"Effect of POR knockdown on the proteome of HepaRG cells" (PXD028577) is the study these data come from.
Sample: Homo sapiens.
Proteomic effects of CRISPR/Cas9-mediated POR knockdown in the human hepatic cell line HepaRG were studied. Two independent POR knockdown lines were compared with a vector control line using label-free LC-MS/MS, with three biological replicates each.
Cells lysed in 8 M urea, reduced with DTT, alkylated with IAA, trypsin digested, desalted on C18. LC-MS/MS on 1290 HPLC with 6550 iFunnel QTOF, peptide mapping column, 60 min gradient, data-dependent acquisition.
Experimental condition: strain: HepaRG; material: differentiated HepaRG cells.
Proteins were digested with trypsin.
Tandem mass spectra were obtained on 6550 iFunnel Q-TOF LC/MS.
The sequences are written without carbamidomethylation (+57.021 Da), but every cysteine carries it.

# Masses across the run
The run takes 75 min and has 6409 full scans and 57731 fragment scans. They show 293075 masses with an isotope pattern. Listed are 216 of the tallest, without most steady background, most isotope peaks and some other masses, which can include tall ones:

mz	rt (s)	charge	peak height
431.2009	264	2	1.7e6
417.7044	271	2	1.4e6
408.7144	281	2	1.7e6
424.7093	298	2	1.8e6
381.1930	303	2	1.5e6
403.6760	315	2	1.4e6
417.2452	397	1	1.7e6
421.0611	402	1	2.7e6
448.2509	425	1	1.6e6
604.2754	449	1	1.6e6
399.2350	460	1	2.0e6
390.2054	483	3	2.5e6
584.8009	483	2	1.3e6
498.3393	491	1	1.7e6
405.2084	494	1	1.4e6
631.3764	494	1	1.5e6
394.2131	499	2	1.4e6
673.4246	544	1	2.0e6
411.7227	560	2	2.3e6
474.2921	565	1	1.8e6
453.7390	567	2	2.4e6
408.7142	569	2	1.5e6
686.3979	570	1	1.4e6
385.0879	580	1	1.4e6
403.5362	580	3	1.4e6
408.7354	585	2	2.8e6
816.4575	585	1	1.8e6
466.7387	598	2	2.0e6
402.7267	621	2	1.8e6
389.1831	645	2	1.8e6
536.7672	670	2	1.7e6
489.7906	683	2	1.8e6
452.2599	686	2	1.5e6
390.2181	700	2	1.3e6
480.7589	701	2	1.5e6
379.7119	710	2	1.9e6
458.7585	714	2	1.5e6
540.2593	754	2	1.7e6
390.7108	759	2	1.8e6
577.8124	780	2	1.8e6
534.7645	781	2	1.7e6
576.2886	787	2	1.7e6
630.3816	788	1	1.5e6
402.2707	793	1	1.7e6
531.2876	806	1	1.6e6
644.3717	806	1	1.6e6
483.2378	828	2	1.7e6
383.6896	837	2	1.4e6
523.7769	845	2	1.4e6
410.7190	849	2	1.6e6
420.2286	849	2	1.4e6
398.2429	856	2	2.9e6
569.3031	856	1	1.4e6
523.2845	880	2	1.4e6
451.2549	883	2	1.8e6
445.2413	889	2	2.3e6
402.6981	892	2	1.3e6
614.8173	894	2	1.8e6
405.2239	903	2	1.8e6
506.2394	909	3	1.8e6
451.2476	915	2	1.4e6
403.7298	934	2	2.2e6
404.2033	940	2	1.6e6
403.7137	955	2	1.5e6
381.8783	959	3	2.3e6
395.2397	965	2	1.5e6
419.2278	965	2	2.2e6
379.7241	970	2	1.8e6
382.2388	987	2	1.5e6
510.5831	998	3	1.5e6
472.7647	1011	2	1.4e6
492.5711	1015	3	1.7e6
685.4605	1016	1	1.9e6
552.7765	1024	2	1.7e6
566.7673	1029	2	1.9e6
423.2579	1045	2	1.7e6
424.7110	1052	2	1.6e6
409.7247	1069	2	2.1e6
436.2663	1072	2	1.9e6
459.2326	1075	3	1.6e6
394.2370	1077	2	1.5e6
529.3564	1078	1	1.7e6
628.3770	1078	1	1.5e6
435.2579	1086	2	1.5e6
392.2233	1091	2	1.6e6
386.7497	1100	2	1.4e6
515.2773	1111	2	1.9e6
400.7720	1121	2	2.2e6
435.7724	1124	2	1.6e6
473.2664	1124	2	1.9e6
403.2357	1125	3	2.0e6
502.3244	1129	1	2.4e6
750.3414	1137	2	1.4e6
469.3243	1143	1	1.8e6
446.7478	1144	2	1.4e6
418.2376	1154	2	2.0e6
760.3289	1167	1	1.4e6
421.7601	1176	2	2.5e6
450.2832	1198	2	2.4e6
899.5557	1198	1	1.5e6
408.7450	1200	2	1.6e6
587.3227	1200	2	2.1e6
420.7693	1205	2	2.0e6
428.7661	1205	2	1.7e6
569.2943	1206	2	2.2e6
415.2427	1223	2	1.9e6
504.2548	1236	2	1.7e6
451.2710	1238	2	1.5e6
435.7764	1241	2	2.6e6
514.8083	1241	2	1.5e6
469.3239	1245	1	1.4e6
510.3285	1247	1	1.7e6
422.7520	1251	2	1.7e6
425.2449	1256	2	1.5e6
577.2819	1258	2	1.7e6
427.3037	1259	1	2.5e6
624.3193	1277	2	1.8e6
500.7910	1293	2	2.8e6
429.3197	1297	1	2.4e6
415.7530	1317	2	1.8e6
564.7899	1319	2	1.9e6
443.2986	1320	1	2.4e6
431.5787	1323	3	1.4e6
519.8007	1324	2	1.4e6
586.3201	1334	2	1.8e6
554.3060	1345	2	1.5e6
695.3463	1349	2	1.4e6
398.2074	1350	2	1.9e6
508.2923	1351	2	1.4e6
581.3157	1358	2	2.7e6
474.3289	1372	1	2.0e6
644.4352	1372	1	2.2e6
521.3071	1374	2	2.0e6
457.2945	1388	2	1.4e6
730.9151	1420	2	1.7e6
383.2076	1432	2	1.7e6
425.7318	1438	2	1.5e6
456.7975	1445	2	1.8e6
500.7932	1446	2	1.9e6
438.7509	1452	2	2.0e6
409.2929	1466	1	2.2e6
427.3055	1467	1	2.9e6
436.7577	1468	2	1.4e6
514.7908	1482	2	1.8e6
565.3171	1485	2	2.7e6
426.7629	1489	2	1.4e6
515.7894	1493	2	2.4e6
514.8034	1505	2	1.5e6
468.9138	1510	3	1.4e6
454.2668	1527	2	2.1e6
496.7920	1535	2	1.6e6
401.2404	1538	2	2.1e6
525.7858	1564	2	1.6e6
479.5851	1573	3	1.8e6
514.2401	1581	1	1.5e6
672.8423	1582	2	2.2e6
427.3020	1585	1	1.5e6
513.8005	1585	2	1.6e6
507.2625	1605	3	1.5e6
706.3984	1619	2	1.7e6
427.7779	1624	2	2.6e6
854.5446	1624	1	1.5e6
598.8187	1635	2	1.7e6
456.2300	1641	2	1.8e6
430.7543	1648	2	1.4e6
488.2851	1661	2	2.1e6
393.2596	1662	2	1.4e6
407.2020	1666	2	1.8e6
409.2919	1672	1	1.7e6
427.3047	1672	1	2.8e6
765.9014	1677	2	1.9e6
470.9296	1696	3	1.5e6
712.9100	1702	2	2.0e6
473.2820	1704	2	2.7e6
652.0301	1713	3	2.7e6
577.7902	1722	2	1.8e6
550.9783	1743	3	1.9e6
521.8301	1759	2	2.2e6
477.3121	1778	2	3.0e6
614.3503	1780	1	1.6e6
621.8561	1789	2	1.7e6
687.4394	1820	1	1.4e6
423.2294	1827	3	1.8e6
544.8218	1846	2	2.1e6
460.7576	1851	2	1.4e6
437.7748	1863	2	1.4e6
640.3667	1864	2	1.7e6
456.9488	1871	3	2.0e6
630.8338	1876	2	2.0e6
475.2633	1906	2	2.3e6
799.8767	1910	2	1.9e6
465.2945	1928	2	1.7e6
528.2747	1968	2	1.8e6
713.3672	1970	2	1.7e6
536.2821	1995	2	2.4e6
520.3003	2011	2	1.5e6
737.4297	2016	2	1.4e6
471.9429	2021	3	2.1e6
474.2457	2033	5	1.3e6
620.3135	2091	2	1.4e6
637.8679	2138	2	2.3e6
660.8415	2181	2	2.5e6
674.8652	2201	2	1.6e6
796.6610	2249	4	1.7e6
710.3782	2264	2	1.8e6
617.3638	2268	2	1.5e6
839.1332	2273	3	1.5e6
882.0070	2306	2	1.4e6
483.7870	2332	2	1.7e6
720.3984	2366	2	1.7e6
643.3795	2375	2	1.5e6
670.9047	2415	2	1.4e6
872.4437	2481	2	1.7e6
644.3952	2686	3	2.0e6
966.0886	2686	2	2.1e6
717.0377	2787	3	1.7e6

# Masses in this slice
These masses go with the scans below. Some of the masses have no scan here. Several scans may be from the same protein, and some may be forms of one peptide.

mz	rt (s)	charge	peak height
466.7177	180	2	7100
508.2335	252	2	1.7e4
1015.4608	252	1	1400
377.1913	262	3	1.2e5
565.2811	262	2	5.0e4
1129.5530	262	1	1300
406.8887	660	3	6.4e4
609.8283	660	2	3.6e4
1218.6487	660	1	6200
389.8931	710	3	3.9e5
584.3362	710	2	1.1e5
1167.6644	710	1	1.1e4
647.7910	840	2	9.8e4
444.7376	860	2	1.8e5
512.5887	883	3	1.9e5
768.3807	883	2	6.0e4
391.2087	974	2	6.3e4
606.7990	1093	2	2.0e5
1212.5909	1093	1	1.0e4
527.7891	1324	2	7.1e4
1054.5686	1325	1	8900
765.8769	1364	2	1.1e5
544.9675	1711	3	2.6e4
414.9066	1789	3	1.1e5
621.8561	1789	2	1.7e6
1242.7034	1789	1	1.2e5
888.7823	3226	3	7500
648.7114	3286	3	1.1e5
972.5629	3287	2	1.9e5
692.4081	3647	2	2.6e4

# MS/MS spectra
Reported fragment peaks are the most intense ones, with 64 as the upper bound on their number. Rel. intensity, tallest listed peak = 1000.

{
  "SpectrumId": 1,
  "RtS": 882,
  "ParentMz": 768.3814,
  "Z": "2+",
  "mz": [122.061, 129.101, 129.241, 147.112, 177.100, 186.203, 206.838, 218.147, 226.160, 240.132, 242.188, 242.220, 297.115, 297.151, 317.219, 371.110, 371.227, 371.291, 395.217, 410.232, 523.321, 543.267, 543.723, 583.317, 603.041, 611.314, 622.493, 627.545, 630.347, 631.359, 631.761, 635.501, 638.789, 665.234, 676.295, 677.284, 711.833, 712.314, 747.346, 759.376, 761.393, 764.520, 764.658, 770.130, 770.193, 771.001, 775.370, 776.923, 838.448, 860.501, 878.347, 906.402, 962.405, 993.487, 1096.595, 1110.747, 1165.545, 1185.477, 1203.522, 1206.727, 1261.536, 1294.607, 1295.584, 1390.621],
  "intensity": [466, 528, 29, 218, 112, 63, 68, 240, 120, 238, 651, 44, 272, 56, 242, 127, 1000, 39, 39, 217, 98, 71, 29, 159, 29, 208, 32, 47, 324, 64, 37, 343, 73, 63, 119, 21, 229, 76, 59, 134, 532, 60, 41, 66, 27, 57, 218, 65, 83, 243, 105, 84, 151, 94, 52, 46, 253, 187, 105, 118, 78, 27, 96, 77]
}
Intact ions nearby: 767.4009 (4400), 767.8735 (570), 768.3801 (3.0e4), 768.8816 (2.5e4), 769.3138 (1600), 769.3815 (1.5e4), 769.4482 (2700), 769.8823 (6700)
Explained peaks:
| m/z | ion |
|---|---|
| 147.112 | y1 +K |
| 218.147 | y2 +A |
| 317.219 | y3 +V |
| 630.347 | y6 +GQQ |
| 761.393 | y7 +M |
| 993.487 | y9 +TM |
| 1165.545 | y11 +GD |
| 711.833 | y13^2 +KE |
| 242.188 | b2 +LK |
| 371.227 | b3 +E |
| 543.267 | b5 +GD |
| 775.370 | b7 +TM |
| 906.402 | b8 +M |
| 129.101 | y1-H2O |
| 638.789 | y12-H2O^2 |
| 410.232 | b4-H2O |
| 759.376 | precursor-H2O^2 |
Leading candidate: LKEGDTMMGQQVAK
Confidence: 0.99
Not ruled out: none close

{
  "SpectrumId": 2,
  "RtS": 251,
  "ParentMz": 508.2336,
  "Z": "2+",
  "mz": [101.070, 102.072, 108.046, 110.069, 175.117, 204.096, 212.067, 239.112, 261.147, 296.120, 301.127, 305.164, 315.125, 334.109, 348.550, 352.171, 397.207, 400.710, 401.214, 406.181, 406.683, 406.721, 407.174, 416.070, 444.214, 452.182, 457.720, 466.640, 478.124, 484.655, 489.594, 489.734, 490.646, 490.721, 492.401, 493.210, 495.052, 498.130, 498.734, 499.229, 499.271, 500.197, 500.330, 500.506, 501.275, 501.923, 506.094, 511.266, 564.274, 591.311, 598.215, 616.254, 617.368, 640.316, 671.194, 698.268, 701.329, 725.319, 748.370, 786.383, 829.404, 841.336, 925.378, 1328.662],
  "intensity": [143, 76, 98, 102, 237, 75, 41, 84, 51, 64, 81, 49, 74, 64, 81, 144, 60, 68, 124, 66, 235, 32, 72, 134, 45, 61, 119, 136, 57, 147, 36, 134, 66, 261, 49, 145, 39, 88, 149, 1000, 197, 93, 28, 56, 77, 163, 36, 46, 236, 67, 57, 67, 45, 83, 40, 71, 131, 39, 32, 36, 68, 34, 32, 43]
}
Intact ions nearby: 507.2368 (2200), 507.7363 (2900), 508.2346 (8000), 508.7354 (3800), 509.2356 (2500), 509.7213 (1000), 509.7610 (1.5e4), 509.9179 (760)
Explained peaks:
| m/z | ion |
|---|---|
| 175.117 | y1 +R |
| 401.214 | y3 +PE |
| 564.274 | y4 +Y |
| 701.329 | y5 +H |
| 829.404 | y6 +Q |
| 315.125 | b3 +EGQ |
| 452.182 | b4 +H |
| 841.336 | b7 +YPE |
| 406.683 | y6-NH3^2 |
| 598.215 | b5-NH3 |
| 499.229 | precursor-H2O^2 |
| 101.070 | Q immonium |
| 110.069 | H immonium |
Leading candidate: EGQHYPER
Confidence: 0.99
Not ruled out: none close

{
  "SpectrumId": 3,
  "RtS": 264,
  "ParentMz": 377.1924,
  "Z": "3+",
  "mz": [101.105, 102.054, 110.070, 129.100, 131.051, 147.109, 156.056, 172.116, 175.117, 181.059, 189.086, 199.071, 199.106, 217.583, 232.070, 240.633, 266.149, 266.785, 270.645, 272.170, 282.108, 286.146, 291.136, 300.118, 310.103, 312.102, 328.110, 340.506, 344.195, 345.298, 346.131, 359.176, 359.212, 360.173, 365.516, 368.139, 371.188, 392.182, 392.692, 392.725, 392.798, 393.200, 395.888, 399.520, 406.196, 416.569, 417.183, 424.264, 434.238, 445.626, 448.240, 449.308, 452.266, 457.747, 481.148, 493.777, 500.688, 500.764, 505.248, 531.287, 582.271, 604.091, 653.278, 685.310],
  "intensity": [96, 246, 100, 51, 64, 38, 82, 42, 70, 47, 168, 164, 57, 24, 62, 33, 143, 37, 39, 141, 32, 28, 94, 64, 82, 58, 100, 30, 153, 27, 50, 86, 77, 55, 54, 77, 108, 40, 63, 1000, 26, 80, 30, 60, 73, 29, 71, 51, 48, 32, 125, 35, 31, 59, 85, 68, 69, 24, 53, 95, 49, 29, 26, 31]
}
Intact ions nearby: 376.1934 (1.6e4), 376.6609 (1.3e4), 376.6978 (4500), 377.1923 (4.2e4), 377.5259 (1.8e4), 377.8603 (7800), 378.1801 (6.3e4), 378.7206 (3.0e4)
Explained peaks:
| m/z | ion |
|---|---|
| 175.117 | y1 +R |
| 434.238 | y4 +TSA |
| 531.287 | y5 +P |
| 266.149 | y5^2 |
| 344.195 | y6^2 +R |
| 392.725 | y7^2 +P |
| 500.764 | y9^2 +SE |
| 448.240 | y8-H2O^2 |
| 199.071 | b2-H2O |
| 328.110 | b3-H2O |
| 291.136 | b5-H2O^2 |
| 102.054 | a1 |
| 189.086 | a2 |
| 371.188 | precursor-H2O^3 |
| 199.106 | internal-PT |
Leading candidate: ESEPRPTSAR
Confidence: 0.99
Not ruled out: none close

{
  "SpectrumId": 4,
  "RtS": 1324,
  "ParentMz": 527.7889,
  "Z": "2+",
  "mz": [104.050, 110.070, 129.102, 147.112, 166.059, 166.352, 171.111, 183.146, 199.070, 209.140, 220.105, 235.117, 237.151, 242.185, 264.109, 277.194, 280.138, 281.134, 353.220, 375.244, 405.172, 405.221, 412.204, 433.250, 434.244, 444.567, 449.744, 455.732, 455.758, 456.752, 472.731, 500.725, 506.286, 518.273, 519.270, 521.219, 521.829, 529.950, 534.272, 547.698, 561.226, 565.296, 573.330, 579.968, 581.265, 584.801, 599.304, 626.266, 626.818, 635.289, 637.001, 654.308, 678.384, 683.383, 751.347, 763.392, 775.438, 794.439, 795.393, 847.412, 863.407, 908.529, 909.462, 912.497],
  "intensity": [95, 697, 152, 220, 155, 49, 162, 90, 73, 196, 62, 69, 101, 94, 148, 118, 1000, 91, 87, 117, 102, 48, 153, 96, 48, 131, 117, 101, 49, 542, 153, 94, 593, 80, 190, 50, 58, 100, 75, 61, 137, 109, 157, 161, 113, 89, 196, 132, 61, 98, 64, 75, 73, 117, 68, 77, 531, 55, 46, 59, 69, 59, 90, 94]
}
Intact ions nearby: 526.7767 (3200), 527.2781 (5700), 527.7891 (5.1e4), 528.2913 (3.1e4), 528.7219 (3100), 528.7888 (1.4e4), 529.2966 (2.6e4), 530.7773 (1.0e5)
Explained peaks:
| m/z | ion |
|---|---|
| 147.112 | y1 +K |
| 678.384 | y6 |
| 775.438 | y7 +P |
| 912.497 | y8 +H |
| 456.752 | y8^2 |
| 280.138 | b2 +[Carbamyl]-VH |
| 129.102 | y1-H2O |
| 242.185 | y2-H2O |
| 110.070 | H immonium |
Leading candidate: [Carbamyl]-VHPVSTMIK
Confidence: 0.85
Not ruled out: none close

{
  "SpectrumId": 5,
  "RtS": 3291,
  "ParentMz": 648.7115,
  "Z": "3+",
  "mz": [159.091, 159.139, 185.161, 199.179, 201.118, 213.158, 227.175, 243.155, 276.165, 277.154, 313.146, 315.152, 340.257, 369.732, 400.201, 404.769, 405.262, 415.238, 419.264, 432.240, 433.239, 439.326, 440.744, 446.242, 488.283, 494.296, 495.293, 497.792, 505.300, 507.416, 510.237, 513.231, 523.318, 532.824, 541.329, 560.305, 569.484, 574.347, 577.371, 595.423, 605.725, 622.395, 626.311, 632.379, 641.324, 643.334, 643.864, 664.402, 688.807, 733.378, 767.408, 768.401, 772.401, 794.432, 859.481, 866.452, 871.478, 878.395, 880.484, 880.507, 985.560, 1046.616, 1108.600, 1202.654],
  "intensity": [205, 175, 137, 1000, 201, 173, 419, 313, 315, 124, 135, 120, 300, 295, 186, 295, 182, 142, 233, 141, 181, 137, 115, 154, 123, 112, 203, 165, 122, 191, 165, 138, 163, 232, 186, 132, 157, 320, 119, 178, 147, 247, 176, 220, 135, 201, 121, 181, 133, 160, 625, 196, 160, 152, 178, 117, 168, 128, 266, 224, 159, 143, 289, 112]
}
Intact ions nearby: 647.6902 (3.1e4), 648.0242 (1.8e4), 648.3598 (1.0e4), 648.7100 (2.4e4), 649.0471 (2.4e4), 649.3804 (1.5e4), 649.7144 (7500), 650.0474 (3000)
Explained peaks:
| m/z | ion |
|---|---|
| 767.408 | y6 |
| 880.484 | y7 +L |
| 440.744 | y7^2 |
| 1108.600 | y9 +DI |
| 859.481 | y15^2 |
| 227.175 | b2 +LL |
| 340.257 | b3 +I |
| 439.326 | b4 +V |
| 432.240 | y7-NH3^2 |
| 488.283 | y8-H2O^2 |
| 643.864 | y11-H2O^2 |
| 794.432 | y14-NH3^2 |
| 622.395 | b6-H2O |
| 1046.616 | b10-H2O |
| 199.179 | a2 |
| 159.091 | W immonium |
Leading candidate: LLIVSNPVDILTYVAWK
Confidence: 0.85
Not ruled out: none close

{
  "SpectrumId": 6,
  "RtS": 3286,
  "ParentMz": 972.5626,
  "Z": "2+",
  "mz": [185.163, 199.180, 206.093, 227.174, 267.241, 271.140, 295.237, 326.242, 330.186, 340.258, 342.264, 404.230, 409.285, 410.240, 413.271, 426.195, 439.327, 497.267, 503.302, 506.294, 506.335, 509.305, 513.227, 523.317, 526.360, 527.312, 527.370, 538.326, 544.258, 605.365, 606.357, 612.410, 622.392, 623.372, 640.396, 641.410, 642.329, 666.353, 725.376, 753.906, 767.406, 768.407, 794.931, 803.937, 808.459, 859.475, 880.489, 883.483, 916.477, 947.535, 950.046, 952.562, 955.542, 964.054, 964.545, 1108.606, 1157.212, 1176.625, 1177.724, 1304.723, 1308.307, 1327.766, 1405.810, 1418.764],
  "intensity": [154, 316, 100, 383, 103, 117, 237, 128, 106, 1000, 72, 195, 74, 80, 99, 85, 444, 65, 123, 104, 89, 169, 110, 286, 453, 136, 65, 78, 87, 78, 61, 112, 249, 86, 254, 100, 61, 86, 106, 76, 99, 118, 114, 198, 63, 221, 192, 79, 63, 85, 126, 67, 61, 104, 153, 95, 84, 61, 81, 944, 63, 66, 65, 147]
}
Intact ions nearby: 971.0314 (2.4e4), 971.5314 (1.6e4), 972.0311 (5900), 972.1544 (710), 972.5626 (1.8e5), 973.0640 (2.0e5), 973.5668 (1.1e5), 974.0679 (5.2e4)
The same neutral mass as scan 5, at another charge and at about the same time. The peaks in common include scan 5's b2, b3, b4, y6, y7, y9 and y15^2.
Explained peaks:
| m/z | ion |
|---|---|
| 404.230 | y3 +AWK |
| 503.302 | y4 +V |
| 666.353 | y5 +Y |
| 767.406 | y6 +T |
| 880.489 | y7 +L |
| 1108.606 | y9 +DI |
| 1304.723 | y11 +PV |
| 1418.764 | y12 +N |
| 859.475 | y15^2 +IVS |
| 227.174 | b2 +LL |
| 340.258 | b3 +I |
| 439.327 | b4 +V |
| 526.360 | b5 +S |
| 640.396 | b6 +N |
| 1177.724 | b11 |
| 622.392 | b6-H2O |
| 623.372 | b6-NH3 |
| 199.180 | a2 |
| 612.410 | a6 |
| 964.054 | precursor-NH3^2 |
| 326.242 | internal-LIV |
| 426.195 | internal-NPVD |
| 538.326 | internal-PVDIL |
Leading candidate: LLIVSNPVDILTYVAWK
Confidence: 0.95
Not ruled out: none close

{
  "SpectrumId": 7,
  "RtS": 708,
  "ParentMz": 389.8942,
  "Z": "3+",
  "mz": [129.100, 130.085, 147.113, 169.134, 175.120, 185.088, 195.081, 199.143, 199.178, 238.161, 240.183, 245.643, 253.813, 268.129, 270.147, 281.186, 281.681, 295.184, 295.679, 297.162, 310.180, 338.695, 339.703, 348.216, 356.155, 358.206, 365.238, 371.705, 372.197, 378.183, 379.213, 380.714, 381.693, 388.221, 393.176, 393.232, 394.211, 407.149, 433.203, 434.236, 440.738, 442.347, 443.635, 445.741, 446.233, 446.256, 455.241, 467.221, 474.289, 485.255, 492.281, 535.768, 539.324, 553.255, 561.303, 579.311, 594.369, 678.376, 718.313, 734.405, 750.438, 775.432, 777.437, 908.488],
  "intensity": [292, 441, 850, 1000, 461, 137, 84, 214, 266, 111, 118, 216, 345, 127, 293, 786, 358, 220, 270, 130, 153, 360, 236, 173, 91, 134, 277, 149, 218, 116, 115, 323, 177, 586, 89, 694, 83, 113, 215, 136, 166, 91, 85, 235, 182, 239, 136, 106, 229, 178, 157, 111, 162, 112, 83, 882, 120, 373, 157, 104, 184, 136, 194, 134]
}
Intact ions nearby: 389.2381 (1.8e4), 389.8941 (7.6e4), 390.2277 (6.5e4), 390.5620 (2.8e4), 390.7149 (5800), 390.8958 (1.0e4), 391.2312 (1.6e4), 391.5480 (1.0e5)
Relative to scan 4, the neutral mass is about 113.10 Da heavier. Recurring here: that scan's y1, y6 and y7. Moved by the same mass: scan 4's b2 to 393.232 (b3 here).
Explained peaks:
| m/z | ion |
|---|---|
| 147.113 | y1 +K |
| 492.281 | y4 +TMI |
| 579.311 | y5 +S |
| 678.376 | y6 +V |
| 775.432 | y7 +P |
| 388.221 | y7^2 |
| 393.232 | b3 +RVH |
| 245.643 | b4^2 +P |
| 295.184 | b5^2 +V |
| 338.695 | b6^2 +S |
| 777.437 | b7 +T |
| 908.488 | b8 +M |
| 129.100 | y1-H2O |
| 130.085 | y1-NH3 |
| 561.303 | y5-H2O |
| 379.213 | y7-H2O^2 |
| 238.161 | b2-H2O |
| 380.714 | b7-NH3^2 |
| 445.741 | b8-H2O^2 |
| 446.233 | b8-NH3^2 |
| 365.238 | a3 |
Leading candidate: RVHPVSTMIK
Confidence: 0.99
Not ruled out: none close

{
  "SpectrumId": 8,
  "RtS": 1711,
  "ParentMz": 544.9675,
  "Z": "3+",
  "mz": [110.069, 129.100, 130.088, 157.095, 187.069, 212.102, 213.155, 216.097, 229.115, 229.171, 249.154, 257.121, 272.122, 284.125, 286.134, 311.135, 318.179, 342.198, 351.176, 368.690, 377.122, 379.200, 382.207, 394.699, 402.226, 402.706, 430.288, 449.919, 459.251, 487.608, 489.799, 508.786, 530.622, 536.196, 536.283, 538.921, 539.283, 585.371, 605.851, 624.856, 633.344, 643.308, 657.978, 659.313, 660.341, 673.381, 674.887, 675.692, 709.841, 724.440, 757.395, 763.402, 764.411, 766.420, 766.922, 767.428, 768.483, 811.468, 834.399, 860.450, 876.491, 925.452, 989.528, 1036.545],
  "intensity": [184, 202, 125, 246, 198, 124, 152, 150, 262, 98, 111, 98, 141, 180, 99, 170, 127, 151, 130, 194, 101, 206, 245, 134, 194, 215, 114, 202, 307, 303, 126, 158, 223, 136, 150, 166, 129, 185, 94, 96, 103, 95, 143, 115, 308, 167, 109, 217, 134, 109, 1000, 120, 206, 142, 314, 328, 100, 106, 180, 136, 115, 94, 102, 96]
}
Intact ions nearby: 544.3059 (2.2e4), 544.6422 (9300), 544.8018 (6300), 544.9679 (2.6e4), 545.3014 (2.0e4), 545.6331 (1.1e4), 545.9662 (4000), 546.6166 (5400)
Explained peaks:
| m/z | ion |
|---|---|
| 660.341 | y5 |
| 757.395 | y6 +P |
| 379.200 | y6^2 |
| 605.851 | y10^2 |
| 449.919 | y11^3 +H |
| 212.102 | b3^2 +[Carbamyl]-ELH |
| 536.283 | b4 +I |
| 763.402 | b6 +NL |
| 382.207 | b6^2 |
| 876.491 | b7 +I |
| 643.308 | y5-NH3 |
| 539.283 | precursor-NH3^3 |
| 110.069 | H immonium |
Leading candidate: [Carbamyl]-ELHINLIPNKQDR
Confidence: 0.25
Not ruled out: none close

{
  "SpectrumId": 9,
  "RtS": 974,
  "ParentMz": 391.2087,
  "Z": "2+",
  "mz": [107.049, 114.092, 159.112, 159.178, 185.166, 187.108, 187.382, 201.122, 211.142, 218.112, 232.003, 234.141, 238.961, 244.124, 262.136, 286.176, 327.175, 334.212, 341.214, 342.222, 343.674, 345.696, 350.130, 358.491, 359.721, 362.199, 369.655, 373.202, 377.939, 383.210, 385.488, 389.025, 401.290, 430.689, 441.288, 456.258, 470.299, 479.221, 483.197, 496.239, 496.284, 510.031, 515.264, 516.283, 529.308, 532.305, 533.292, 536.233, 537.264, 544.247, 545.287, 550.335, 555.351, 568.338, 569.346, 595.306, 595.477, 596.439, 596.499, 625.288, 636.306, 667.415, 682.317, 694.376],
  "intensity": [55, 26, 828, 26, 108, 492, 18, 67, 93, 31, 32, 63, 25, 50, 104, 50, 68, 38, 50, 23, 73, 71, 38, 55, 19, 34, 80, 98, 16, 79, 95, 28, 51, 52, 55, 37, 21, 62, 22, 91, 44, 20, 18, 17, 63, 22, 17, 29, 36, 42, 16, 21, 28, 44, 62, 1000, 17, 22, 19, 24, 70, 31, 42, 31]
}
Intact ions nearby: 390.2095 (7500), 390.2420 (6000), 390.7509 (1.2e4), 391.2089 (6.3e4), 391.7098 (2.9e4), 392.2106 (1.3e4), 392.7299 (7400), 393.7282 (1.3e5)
Explained peaks:
| m/z | ion |
|---|---|
| 262.136 | y2 +DK |
| 496.239 | y4 +SF |
| 595.306 | y5 +V |
| 694.376 | y6 +V |
| 187.108 | b2 +SV |
| 286.176 | b3 +V |
| 373.202 | b4 +S |
| 244.124 | y2-H2O |
| 479.221 | y4-NH3 |
| 159.112 | a2 |
Leading candidate: SVVSFDK
Confidence: 0.50
Not ruled out: none close

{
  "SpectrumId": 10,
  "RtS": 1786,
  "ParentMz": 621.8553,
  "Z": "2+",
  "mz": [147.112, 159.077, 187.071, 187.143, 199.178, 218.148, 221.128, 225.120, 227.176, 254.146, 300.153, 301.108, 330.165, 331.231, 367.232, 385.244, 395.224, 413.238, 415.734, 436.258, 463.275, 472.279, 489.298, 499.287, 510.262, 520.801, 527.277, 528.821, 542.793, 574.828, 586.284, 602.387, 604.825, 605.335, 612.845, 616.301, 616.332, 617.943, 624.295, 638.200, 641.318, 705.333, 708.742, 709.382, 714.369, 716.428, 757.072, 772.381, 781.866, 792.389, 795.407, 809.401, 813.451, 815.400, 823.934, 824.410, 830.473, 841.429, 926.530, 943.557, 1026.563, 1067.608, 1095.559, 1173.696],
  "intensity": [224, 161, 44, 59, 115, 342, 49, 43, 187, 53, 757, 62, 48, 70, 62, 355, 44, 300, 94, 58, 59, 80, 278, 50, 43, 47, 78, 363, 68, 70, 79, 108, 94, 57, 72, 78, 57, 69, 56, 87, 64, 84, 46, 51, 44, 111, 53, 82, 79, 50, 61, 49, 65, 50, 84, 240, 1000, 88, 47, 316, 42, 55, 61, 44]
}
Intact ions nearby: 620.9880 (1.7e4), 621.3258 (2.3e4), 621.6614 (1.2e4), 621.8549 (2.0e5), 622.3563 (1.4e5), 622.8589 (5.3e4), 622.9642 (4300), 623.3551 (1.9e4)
Explained peaks:
| m/z | ion |
|---|---|
| 147.112 | y1 +K |
| 218.148 | y2 +A |
| 331.231 | y3 +I |
| 489.298 | y5 +GT |
| 602.387 | y6 +L |
| 716.428 | y7 +N |
| 830.473 | y8 +N |
| 415.734 | y8^2 |
| 943.557 | y9 +I |
| 472.279 | y9^2 |
| 528.821 | y10^2 +L |
| 187.071 | b2 +AD |
| 300.153 | b3 +L |
| 413.238 | b4 +I |
| 527.277 | b5 +N |
| 641.318 | b6 +N |
| 813.451 | y8-NH3 |
| 926.530 | y9-NH3 |
| 463.275 | y9-H2O^2 |
| 395.224 | b4-H2O |
| 510.262 | b5-NH3 |
| 624.295 | b6-NH3 |
| 159.077 | a2 |
| 385.244 | a4 |
| 499.287 | a5 |
| 612.845 | precursor-H2O^2 |
| 199.178 | internal-LI-CO |
| 227.176 | internal-LI |
Leading candidate: ADLINNLGTIAK
Confidence: 0.99
Not ruled out: none close

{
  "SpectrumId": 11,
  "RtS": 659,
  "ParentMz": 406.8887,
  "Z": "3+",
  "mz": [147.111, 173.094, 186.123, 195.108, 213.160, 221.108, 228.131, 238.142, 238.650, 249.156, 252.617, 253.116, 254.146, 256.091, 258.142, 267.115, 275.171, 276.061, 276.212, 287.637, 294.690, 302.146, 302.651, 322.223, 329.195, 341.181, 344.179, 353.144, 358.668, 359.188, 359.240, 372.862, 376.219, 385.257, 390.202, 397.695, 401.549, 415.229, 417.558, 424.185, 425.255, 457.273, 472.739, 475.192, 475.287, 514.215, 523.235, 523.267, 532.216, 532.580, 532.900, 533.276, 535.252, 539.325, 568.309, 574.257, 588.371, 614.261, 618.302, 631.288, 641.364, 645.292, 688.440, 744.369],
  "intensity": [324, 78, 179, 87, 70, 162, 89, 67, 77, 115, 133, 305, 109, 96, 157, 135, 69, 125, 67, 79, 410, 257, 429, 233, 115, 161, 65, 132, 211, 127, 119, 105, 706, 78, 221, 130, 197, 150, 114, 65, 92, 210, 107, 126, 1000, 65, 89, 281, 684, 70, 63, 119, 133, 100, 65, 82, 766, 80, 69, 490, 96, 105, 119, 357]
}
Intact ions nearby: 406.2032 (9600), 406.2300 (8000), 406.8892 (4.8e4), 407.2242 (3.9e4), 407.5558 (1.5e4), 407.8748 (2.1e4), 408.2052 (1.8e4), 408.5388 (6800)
Explained peaks:
| m/z | ion |
|---|---|
| 147.111 | y1 +K |
| 275.171 | y2 +Q |
| 376.219 | y3 +T |
| 475.287 | y4 +V |
| 588.371 | y5 +I |
| 294.690 | y5^2 |
| 186.123 | b2 +GK |
| 532.216 | b5 +DCA |
| 631.288 | b6 +V |
| 744.369 | b7 +I |
| 472.739 | b9^2 +VT |
| 258.142 | y2-NH3 |
| 359.188 | y3-NH3 |
| 457.273 | y4-H2O |
| 614.261 | b6-NH3 |
| 213.160 | internal-VI |
| 475.192 | internal-KDCA |
Leading candidate: GKDCAVIVTQK
Confidence: 0.99
Not ruled out: none close

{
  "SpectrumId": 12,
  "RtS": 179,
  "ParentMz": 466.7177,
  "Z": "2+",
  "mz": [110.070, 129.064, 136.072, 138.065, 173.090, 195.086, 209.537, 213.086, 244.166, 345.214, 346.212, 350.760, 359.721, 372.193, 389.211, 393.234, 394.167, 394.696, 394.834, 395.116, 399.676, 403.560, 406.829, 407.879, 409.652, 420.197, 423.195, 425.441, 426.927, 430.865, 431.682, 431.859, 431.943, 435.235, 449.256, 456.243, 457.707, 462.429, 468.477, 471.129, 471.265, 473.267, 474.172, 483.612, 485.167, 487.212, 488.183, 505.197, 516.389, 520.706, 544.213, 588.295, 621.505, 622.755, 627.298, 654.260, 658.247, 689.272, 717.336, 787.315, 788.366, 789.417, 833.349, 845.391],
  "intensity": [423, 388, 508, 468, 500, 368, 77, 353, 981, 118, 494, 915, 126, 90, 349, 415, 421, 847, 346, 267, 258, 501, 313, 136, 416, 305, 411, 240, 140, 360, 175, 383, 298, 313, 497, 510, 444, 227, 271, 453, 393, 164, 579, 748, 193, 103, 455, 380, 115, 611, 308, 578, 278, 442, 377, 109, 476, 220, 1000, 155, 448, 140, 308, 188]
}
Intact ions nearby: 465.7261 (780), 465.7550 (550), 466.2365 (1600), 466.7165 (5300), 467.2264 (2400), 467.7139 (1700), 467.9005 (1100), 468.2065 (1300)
Explained peaks:
| m/z | ion |
|---|---|
| 244.166 | y2 +PK |
| 345.214 | y3 +T |
| 473.267 | y4 +Q |
| 588.295 | y5 +D |
| 717.336 | y6 +E |
| 788.366 | y7 +A |
| 394.696 | y7^2 |
| 845.391 | y8 +G |
| 423.195 | y8^2 |
| 689.272 | b7 |
| 456.243 | y4-NH3 |
| 457.707 | precursor-H2O^2 |
Leading candidate: SGAEDQTPK
Confidence: 0.99
Not ruled out: none close

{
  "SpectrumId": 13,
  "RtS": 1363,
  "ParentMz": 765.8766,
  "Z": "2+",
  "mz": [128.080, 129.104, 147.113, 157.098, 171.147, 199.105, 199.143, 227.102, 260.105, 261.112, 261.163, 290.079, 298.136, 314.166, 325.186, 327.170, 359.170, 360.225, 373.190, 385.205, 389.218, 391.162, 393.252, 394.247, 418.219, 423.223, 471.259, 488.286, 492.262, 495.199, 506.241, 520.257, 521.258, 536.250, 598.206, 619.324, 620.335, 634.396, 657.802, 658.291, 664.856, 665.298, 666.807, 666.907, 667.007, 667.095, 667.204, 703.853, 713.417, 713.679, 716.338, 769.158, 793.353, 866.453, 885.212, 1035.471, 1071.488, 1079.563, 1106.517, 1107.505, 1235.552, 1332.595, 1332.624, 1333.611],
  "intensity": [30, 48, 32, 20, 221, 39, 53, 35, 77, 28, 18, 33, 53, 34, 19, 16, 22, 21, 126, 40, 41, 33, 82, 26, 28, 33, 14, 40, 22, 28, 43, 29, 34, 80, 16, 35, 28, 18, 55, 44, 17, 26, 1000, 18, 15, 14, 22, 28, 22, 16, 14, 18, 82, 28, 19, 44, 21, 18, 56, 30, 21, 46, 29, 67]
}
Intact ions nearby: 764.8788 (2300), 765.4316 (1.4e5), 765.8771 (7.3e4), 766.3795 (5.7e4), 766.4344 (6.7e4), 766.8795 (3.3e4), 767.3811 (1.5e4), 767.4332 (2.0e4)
Explained peaks:
| m/z | ion |
|---|---|
| 536.250 | y4 |
| 665.298 | y5 +E |
| 793.353 | y6 +Q |
| 1035.471 | y8 +EL |
| 1106.517 | y9 +A |
| 1235.552 | y10 +E |
| 1332.624 | y11 +P |
| 666.807 | y11^2 |
| 716.338 | y12^2 +V |
| 199.143 | b2 +VV |
| 866.453 | b8 |
| 657.802 | y11-H2O^2 |
| 658.291 | y11-NH3^2 |
| 1107.505 | b10-NH3 |
| 171.147 | a2 |
| 227.102 | internal-PE |
Leading candidate: VVPEAELQEETMR
Confidence: 0.99
Not ruled out: none close

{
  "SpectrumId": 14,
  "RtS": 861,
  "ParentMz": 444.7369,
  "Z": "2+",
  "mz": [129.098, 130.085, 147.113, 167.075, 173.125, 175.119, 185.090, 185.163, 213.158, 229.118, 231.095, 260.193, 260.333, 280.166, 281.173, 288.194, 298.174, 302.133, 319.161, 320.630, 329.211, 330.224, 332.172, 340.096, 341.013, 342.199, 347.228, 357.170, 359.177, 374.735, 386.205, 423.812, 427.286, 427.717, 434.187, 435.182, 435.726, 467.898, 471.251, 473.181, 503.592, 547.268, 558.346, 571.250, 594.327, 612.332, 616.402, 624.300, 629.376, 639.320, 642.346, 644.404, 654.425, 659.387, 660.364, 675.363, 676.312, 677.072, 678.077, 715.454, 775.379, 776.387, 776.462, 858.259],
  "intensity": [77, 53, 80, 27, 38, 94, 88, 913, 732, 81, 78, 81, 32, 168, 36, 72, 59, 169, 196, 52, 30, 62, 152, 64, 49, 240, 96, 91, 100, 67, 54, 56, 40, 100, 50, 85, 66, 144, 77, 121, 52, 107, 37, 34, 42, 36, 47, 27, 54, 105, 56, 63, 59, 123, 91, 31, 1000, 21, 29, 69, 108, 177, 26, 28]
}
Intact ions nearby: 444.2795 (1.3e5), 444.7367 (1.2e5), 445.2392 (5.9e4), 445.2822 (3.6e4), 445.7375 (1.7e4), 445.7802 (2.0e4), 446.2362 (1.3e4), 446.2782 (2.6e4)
Explained peaks:
| m/z | ion |
|---|---|
| 175.119 | y1 +R |
| 547.268 | y5 |
| 676.312 | y6 +E |
| 775.379 | y7 +V |
| 213.158 | b2 +LV |
| 342.199 | b3 +E |
| 639.320 | b6-H2O |
| 185.163 | a2 |
| 435.726 | precursor-H2O^2 |
| 229.118 | internal-VE |
Leading candidate: LVEPM[Oxidation]AGR
Confidence: 0.75
Not ruled out: none close

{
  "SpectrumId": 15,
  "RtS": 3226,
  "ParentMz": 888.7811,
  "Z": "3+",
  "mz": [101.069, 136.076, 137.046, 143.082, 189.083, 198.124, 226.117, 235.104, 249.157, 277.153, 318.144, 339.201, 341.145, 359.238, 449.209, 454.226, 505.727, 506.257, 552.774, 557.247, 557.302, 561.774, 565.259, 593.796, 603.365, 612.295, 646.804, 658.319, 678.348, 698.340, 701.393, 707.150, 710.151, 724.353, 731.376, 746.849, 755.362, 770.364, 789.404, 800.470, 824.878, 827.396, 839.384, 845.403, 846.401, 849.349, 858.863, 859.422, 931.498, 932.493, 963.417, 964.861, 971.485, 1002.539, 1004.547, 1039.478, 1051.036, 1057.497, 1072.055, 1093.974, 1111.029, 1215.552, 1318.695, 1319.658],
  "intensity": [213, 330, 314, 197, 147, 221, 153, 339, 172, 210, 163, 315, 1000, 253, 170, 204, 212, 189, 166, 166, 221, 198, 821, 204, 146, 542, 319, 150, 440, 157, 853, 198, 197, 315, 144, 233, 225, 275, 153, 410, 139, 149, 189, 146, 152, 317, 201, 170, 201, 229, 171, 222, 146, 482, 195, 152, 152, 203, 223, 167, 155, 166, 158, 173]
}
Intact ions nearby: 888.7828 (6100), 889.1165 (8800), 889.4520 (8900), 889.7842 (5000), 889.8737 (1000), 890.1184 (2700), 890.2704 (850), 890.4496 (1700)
Explained peaks:
| m/z | ion |
|---|---|
| 359.238 | y3 +ALR |
| 701.393 | y6 +DNL |
| 800.470 | y7 +V |
| 931.498 | y8 +M |
| 1002.539 | y9 +A |
| 1318.695 | y12 +TSQ |
| 565.259 | b5 |
| 678.348 | b6 +L |
| 789.404 | y14-NH3^2 |
| 1215.552 | b11-H2O |
| 339.201 | internal-LPQ |
| 341.145 | internal-PQD |
| 454.226 | internal-LPQD |
| 612.295 | internal-PQDLGT |
| 136.076 | Y immonium |
Leading candidate: [Gln->pyro-Glu]-QLPQDLGTAYYLTSQAMVDNLALR
Confidence: 0.90
Not ruled out: none close

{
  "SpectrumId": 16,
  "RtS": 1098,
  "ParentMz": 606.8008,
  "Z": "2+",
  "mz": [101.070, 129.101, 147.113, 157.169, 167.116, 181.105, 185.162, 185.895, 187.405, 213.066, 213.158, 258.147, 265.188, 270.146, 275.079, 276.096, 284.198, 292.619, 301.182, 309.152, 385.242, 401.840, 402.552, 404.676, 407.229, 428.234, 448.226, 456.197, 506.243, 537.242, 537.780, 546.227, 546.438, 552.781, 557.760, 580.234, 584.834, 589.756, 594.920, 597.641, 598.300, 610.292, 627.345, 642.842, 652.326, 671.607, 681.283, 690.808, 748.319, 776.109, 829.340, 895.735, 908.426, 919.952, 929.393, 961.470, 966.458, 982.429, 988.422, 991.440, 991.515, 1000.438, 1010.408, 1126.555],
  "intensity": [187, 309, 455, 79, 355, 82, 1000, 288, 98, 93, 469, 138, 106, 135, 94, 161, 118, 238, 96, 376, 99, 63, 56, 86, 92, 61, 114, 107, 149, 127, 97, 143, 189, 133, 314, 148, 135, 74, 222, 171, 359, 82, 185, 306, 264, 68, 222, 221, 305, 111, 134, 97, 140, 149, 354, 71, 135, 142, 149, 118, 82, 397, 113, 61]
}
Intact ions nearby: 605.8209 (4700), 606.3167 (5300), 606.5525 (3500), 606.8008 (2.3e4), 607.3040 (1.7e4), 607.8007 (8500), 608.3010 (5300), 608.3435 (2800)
Explained peaks:
| m/z | ion |
|---|---|
| 147.113 | y1 +K |
| 580.234 | y5 |
| 681.283 | y6 +T |
| 929.393 | y8 +TF |
| 1000.438 | y9 +A |
| 213.158 | b2 +VI |
| 284.198 | b3 +A |
| 385.242 | b4 +T |
| 129.101 | y1-H2O |
| 258.147 | y2-H2O |
| 456.197 | y8-H2O^2 |
| 982.429 | y9-H2O |
| 185.162 | a2 |
Leading candidate: VIATFTCSGEK
Confidence: 0.99
Not ruled out: none close

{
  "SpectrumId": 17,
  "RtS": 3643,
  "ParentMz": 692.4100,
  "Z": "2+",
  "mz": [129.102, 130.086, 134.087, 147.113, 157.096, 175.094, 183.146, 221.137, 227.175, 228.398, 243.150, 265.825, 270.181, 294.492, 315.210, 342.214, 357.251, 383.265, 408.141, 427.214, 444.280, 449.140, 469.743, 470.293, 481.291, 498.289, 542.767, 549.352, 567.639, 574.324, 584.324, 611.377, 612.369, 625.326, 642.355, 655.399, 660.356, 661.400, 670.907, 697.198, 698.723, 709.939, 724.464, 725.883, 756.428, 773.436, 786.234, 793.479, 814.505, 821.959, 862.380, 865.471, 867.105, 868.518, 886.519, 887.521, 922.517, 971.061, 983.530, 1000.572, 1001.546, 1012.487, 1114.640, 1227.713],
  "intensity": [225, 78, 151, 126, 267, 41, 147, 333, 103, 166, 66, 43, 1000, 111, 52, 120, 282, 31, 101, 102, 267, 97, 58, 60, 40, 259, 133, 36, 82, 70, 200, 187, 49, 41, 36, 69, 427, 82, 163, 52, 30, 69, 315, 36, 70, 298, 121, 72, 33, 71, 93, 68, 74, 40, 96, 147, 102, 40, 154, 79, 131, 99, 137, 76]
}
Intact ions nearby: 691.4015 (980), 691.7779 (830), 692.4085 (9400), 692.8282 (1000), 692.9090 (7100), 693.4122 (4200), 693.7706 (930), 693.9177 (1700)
Explained peaks:
| m/z | ion |
|---|---|
| 147.113 | y1 +K |
| 357.251 | y3 +PI |
| 444.280 | y4 +S |
| 660.356 | y6 +SE |
| 773.436 | y7 +I |
| 886.519 | y8 +L |
| 1001.546 | y9 +D |
| 1114.640 | y10 +L |
| 1227.713 | y11 +I |
| 157.096 | b1 +[Carbamyl]-I |
| 270.181 | b2 +I |
| 383.265 | b3 +L |
| 498.289 | b4 +D |
| 611.377 | b5 +L |
| 724.464 | b6 +I |
| 130.086 | y1-NH3 |
| 642.355 | y6-H2O |
| 756.428 | y7-NH3 |
| 868.518 | y8-H2O |
| 983.530 | y9-H2O |
| 793.479 | b7-H2O |
| 922.517 | b8-H2O |
| 129.102 | a1 |
| 470.293 | a4 |
| 227.175 | internal-IL |
Leading candidate: [Carbamyl]-IILDLISESPIK
Confidence: 0.85
Not ruled out: none close

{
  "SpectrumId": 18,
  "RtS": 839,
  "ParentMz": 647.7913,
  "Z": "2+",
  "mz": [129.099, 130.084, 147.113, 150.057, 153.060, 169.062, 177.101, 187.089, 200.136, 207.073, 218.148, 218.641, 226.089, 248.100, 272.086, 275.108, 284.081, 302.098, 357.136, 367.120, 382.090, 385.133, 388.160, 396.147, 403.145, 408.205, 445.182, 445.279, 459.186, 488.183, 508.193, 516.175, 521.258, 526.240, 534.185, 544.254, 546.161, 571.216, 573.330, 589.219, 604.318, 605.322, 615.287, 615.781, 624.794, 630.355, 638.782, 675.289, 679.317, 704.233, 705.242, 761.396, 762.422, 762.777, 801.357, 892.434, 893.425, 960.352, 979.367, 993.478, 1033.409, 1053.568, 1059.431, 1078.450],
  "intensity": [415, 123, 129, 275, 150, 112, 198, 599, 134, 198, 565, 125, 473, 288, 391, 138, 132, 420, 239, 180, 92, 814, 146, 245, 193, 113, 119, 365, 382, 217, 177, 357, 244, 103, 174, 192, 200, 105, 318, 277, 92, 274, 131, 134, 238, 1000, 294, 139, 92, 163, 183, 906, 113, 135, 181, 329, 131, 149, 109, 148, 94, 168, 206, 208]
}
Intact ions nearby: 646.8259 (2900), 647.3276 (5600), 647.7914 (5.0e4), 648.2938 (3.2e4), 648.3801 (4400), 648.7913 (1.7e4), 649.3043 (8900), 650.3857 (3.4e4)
Against scan 1, the neutral mass is about 241.18 Da lighter. Shared peaks include that scan's y1, y2, y6, y7 and y9. Moved by the same mass: scan 1's b7 to 534.185 (b5 here).
Explained peaks:
| m/z | ion |
|---|---|
| 147.113 | y1 +K |
| 218.148 | y2 +A |
| 445.279 | y4 +QV |
| 573.330 | y5 +Q |
| 630.355 | y6 +G |
| 761.396 | y7 +M |
| 892.434 | y8 +M |
| 993.478 | y9 +T |
| 302.098 | b3 +EGD |
| 403.145 | b4 +T |
| 534.185 | b5 +M |
| 169.062 | b2-H2O |
| 385.133 | b4-H2O |
| 516.175 | b5-H2O |
| 704.233 | b7-H2O |
| 960.352 | b9-H2O |
| 638.782 | precursor-H2O^2 |
| 445.182 | internal-MGQQ |
Leading candidate: EGDTMMGQQVAK
Confidence: 0.99
Not ruled out: none close

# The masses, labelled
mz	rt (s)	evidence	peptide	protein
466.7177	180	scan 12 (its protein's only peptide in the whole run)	SGAEDQTPK	TGOLN2 (rests on one peptide)
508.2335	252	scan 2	EGQHYPER	SAFB
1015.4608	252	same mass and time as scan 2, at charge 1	EGQHYPER	SAFB
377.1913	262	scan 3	ESEPRPTSAR	ECHDC3
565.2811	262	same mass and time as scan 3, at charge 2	ESEPRPTSAR	ECHDC3
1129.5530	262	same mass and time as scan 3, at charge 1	ESEPRPTSAR	ECHDC3
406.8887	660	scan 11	GKDCAVIVTQK	PSMA6
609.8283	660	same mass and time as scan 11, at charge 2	GKDCAVIVTQK	PSMA6
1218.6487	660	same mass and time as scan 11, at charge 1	GKDCAVIVTQK	PSMA6
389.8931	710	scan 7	RVHPVSTMIK	LDHA
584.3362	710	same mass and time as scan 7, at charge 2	RVHPVSTMIK	LDHA
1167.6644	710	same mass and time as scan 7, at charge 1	RVHPVSTMIK	LDHA
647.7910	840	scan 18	EGDTMMGQQVAK	PTGR1
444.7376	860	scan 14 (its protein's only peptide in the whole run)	LVEPM[Oxidation]AGR (uncertain)	ABCC11, if the peptide is right (rests on one peptide)
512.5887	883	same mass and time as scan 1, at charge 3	LKEGDTMMGQQVAK	PTGR1
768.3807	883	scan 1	LKEGDTMMGQQVAK	PTGR1
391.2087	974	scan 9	SVVSFDK (only a guess)	SAFB, if the peptide is right
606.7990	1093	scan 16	VIATFTCSGEK	ALDH9A1
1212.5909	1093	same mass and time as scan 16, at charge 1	VIATFTCSGEK	ALDH9A1
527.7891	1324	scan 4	[Carbamyl]-VHPVSTMIK	LDHA
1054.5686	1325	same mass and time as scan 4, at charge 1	[Carbamyl]-VHPVSTMIK	LDHA
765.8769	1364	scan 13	VVPEAELQEETMR	ECHDC3
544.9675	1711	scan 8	[Carbamyl]-ELHINLIPNKQDR (only a guess)	HSP90AA1, if the peptide is right
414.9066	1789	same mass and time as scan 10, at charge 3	ADLINNLGTIAK	HSP90AA1 (or a close relative)
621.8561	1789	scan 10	ADLINNLGTIAK	HSP90AA1 (or a close relative)
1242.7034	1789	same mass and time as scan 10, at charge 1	ADLINNLGTIAK	HSP90AA1 (or a close relative)
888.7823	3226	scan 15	[Gln->pyro-Glu]-QLPQDLGTAYYLTSQAMVDNLALR	ECHDC3
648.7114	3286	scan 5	LLIVSNPVDILTYVAWK	LDHA (or a close relative)
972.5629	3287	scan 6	LLIVSNPVDILTYVAWK	LDHA (or a close relative)
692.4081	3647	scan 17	[Carbamyl]-IILDLISESPIK	HNRNPK

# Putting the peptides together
- Scans 1 and 18: 2 peptides of Prostaglandin reductase 1 (PTGR1, Q14914). These scans cover residues 57-70 of its 329 residues.
- Scans 3, 13 and 15: 3 peptides of Enoyl-CoA hydratase domain-containing protein 3, mitochondrial (ECHDC3, Q96DC8). These scans cover residues 42-51, 223-235 and 258-281 of its 303 residues.
- Scans 4, 5, 6 and 7: 3 peptides of L-lactate dehydrogenase A chain (LDHA, P00338). These scans cover residues 133-149 and 269-278 of its 332 residues. 1 of the peptides could also come from a close relative.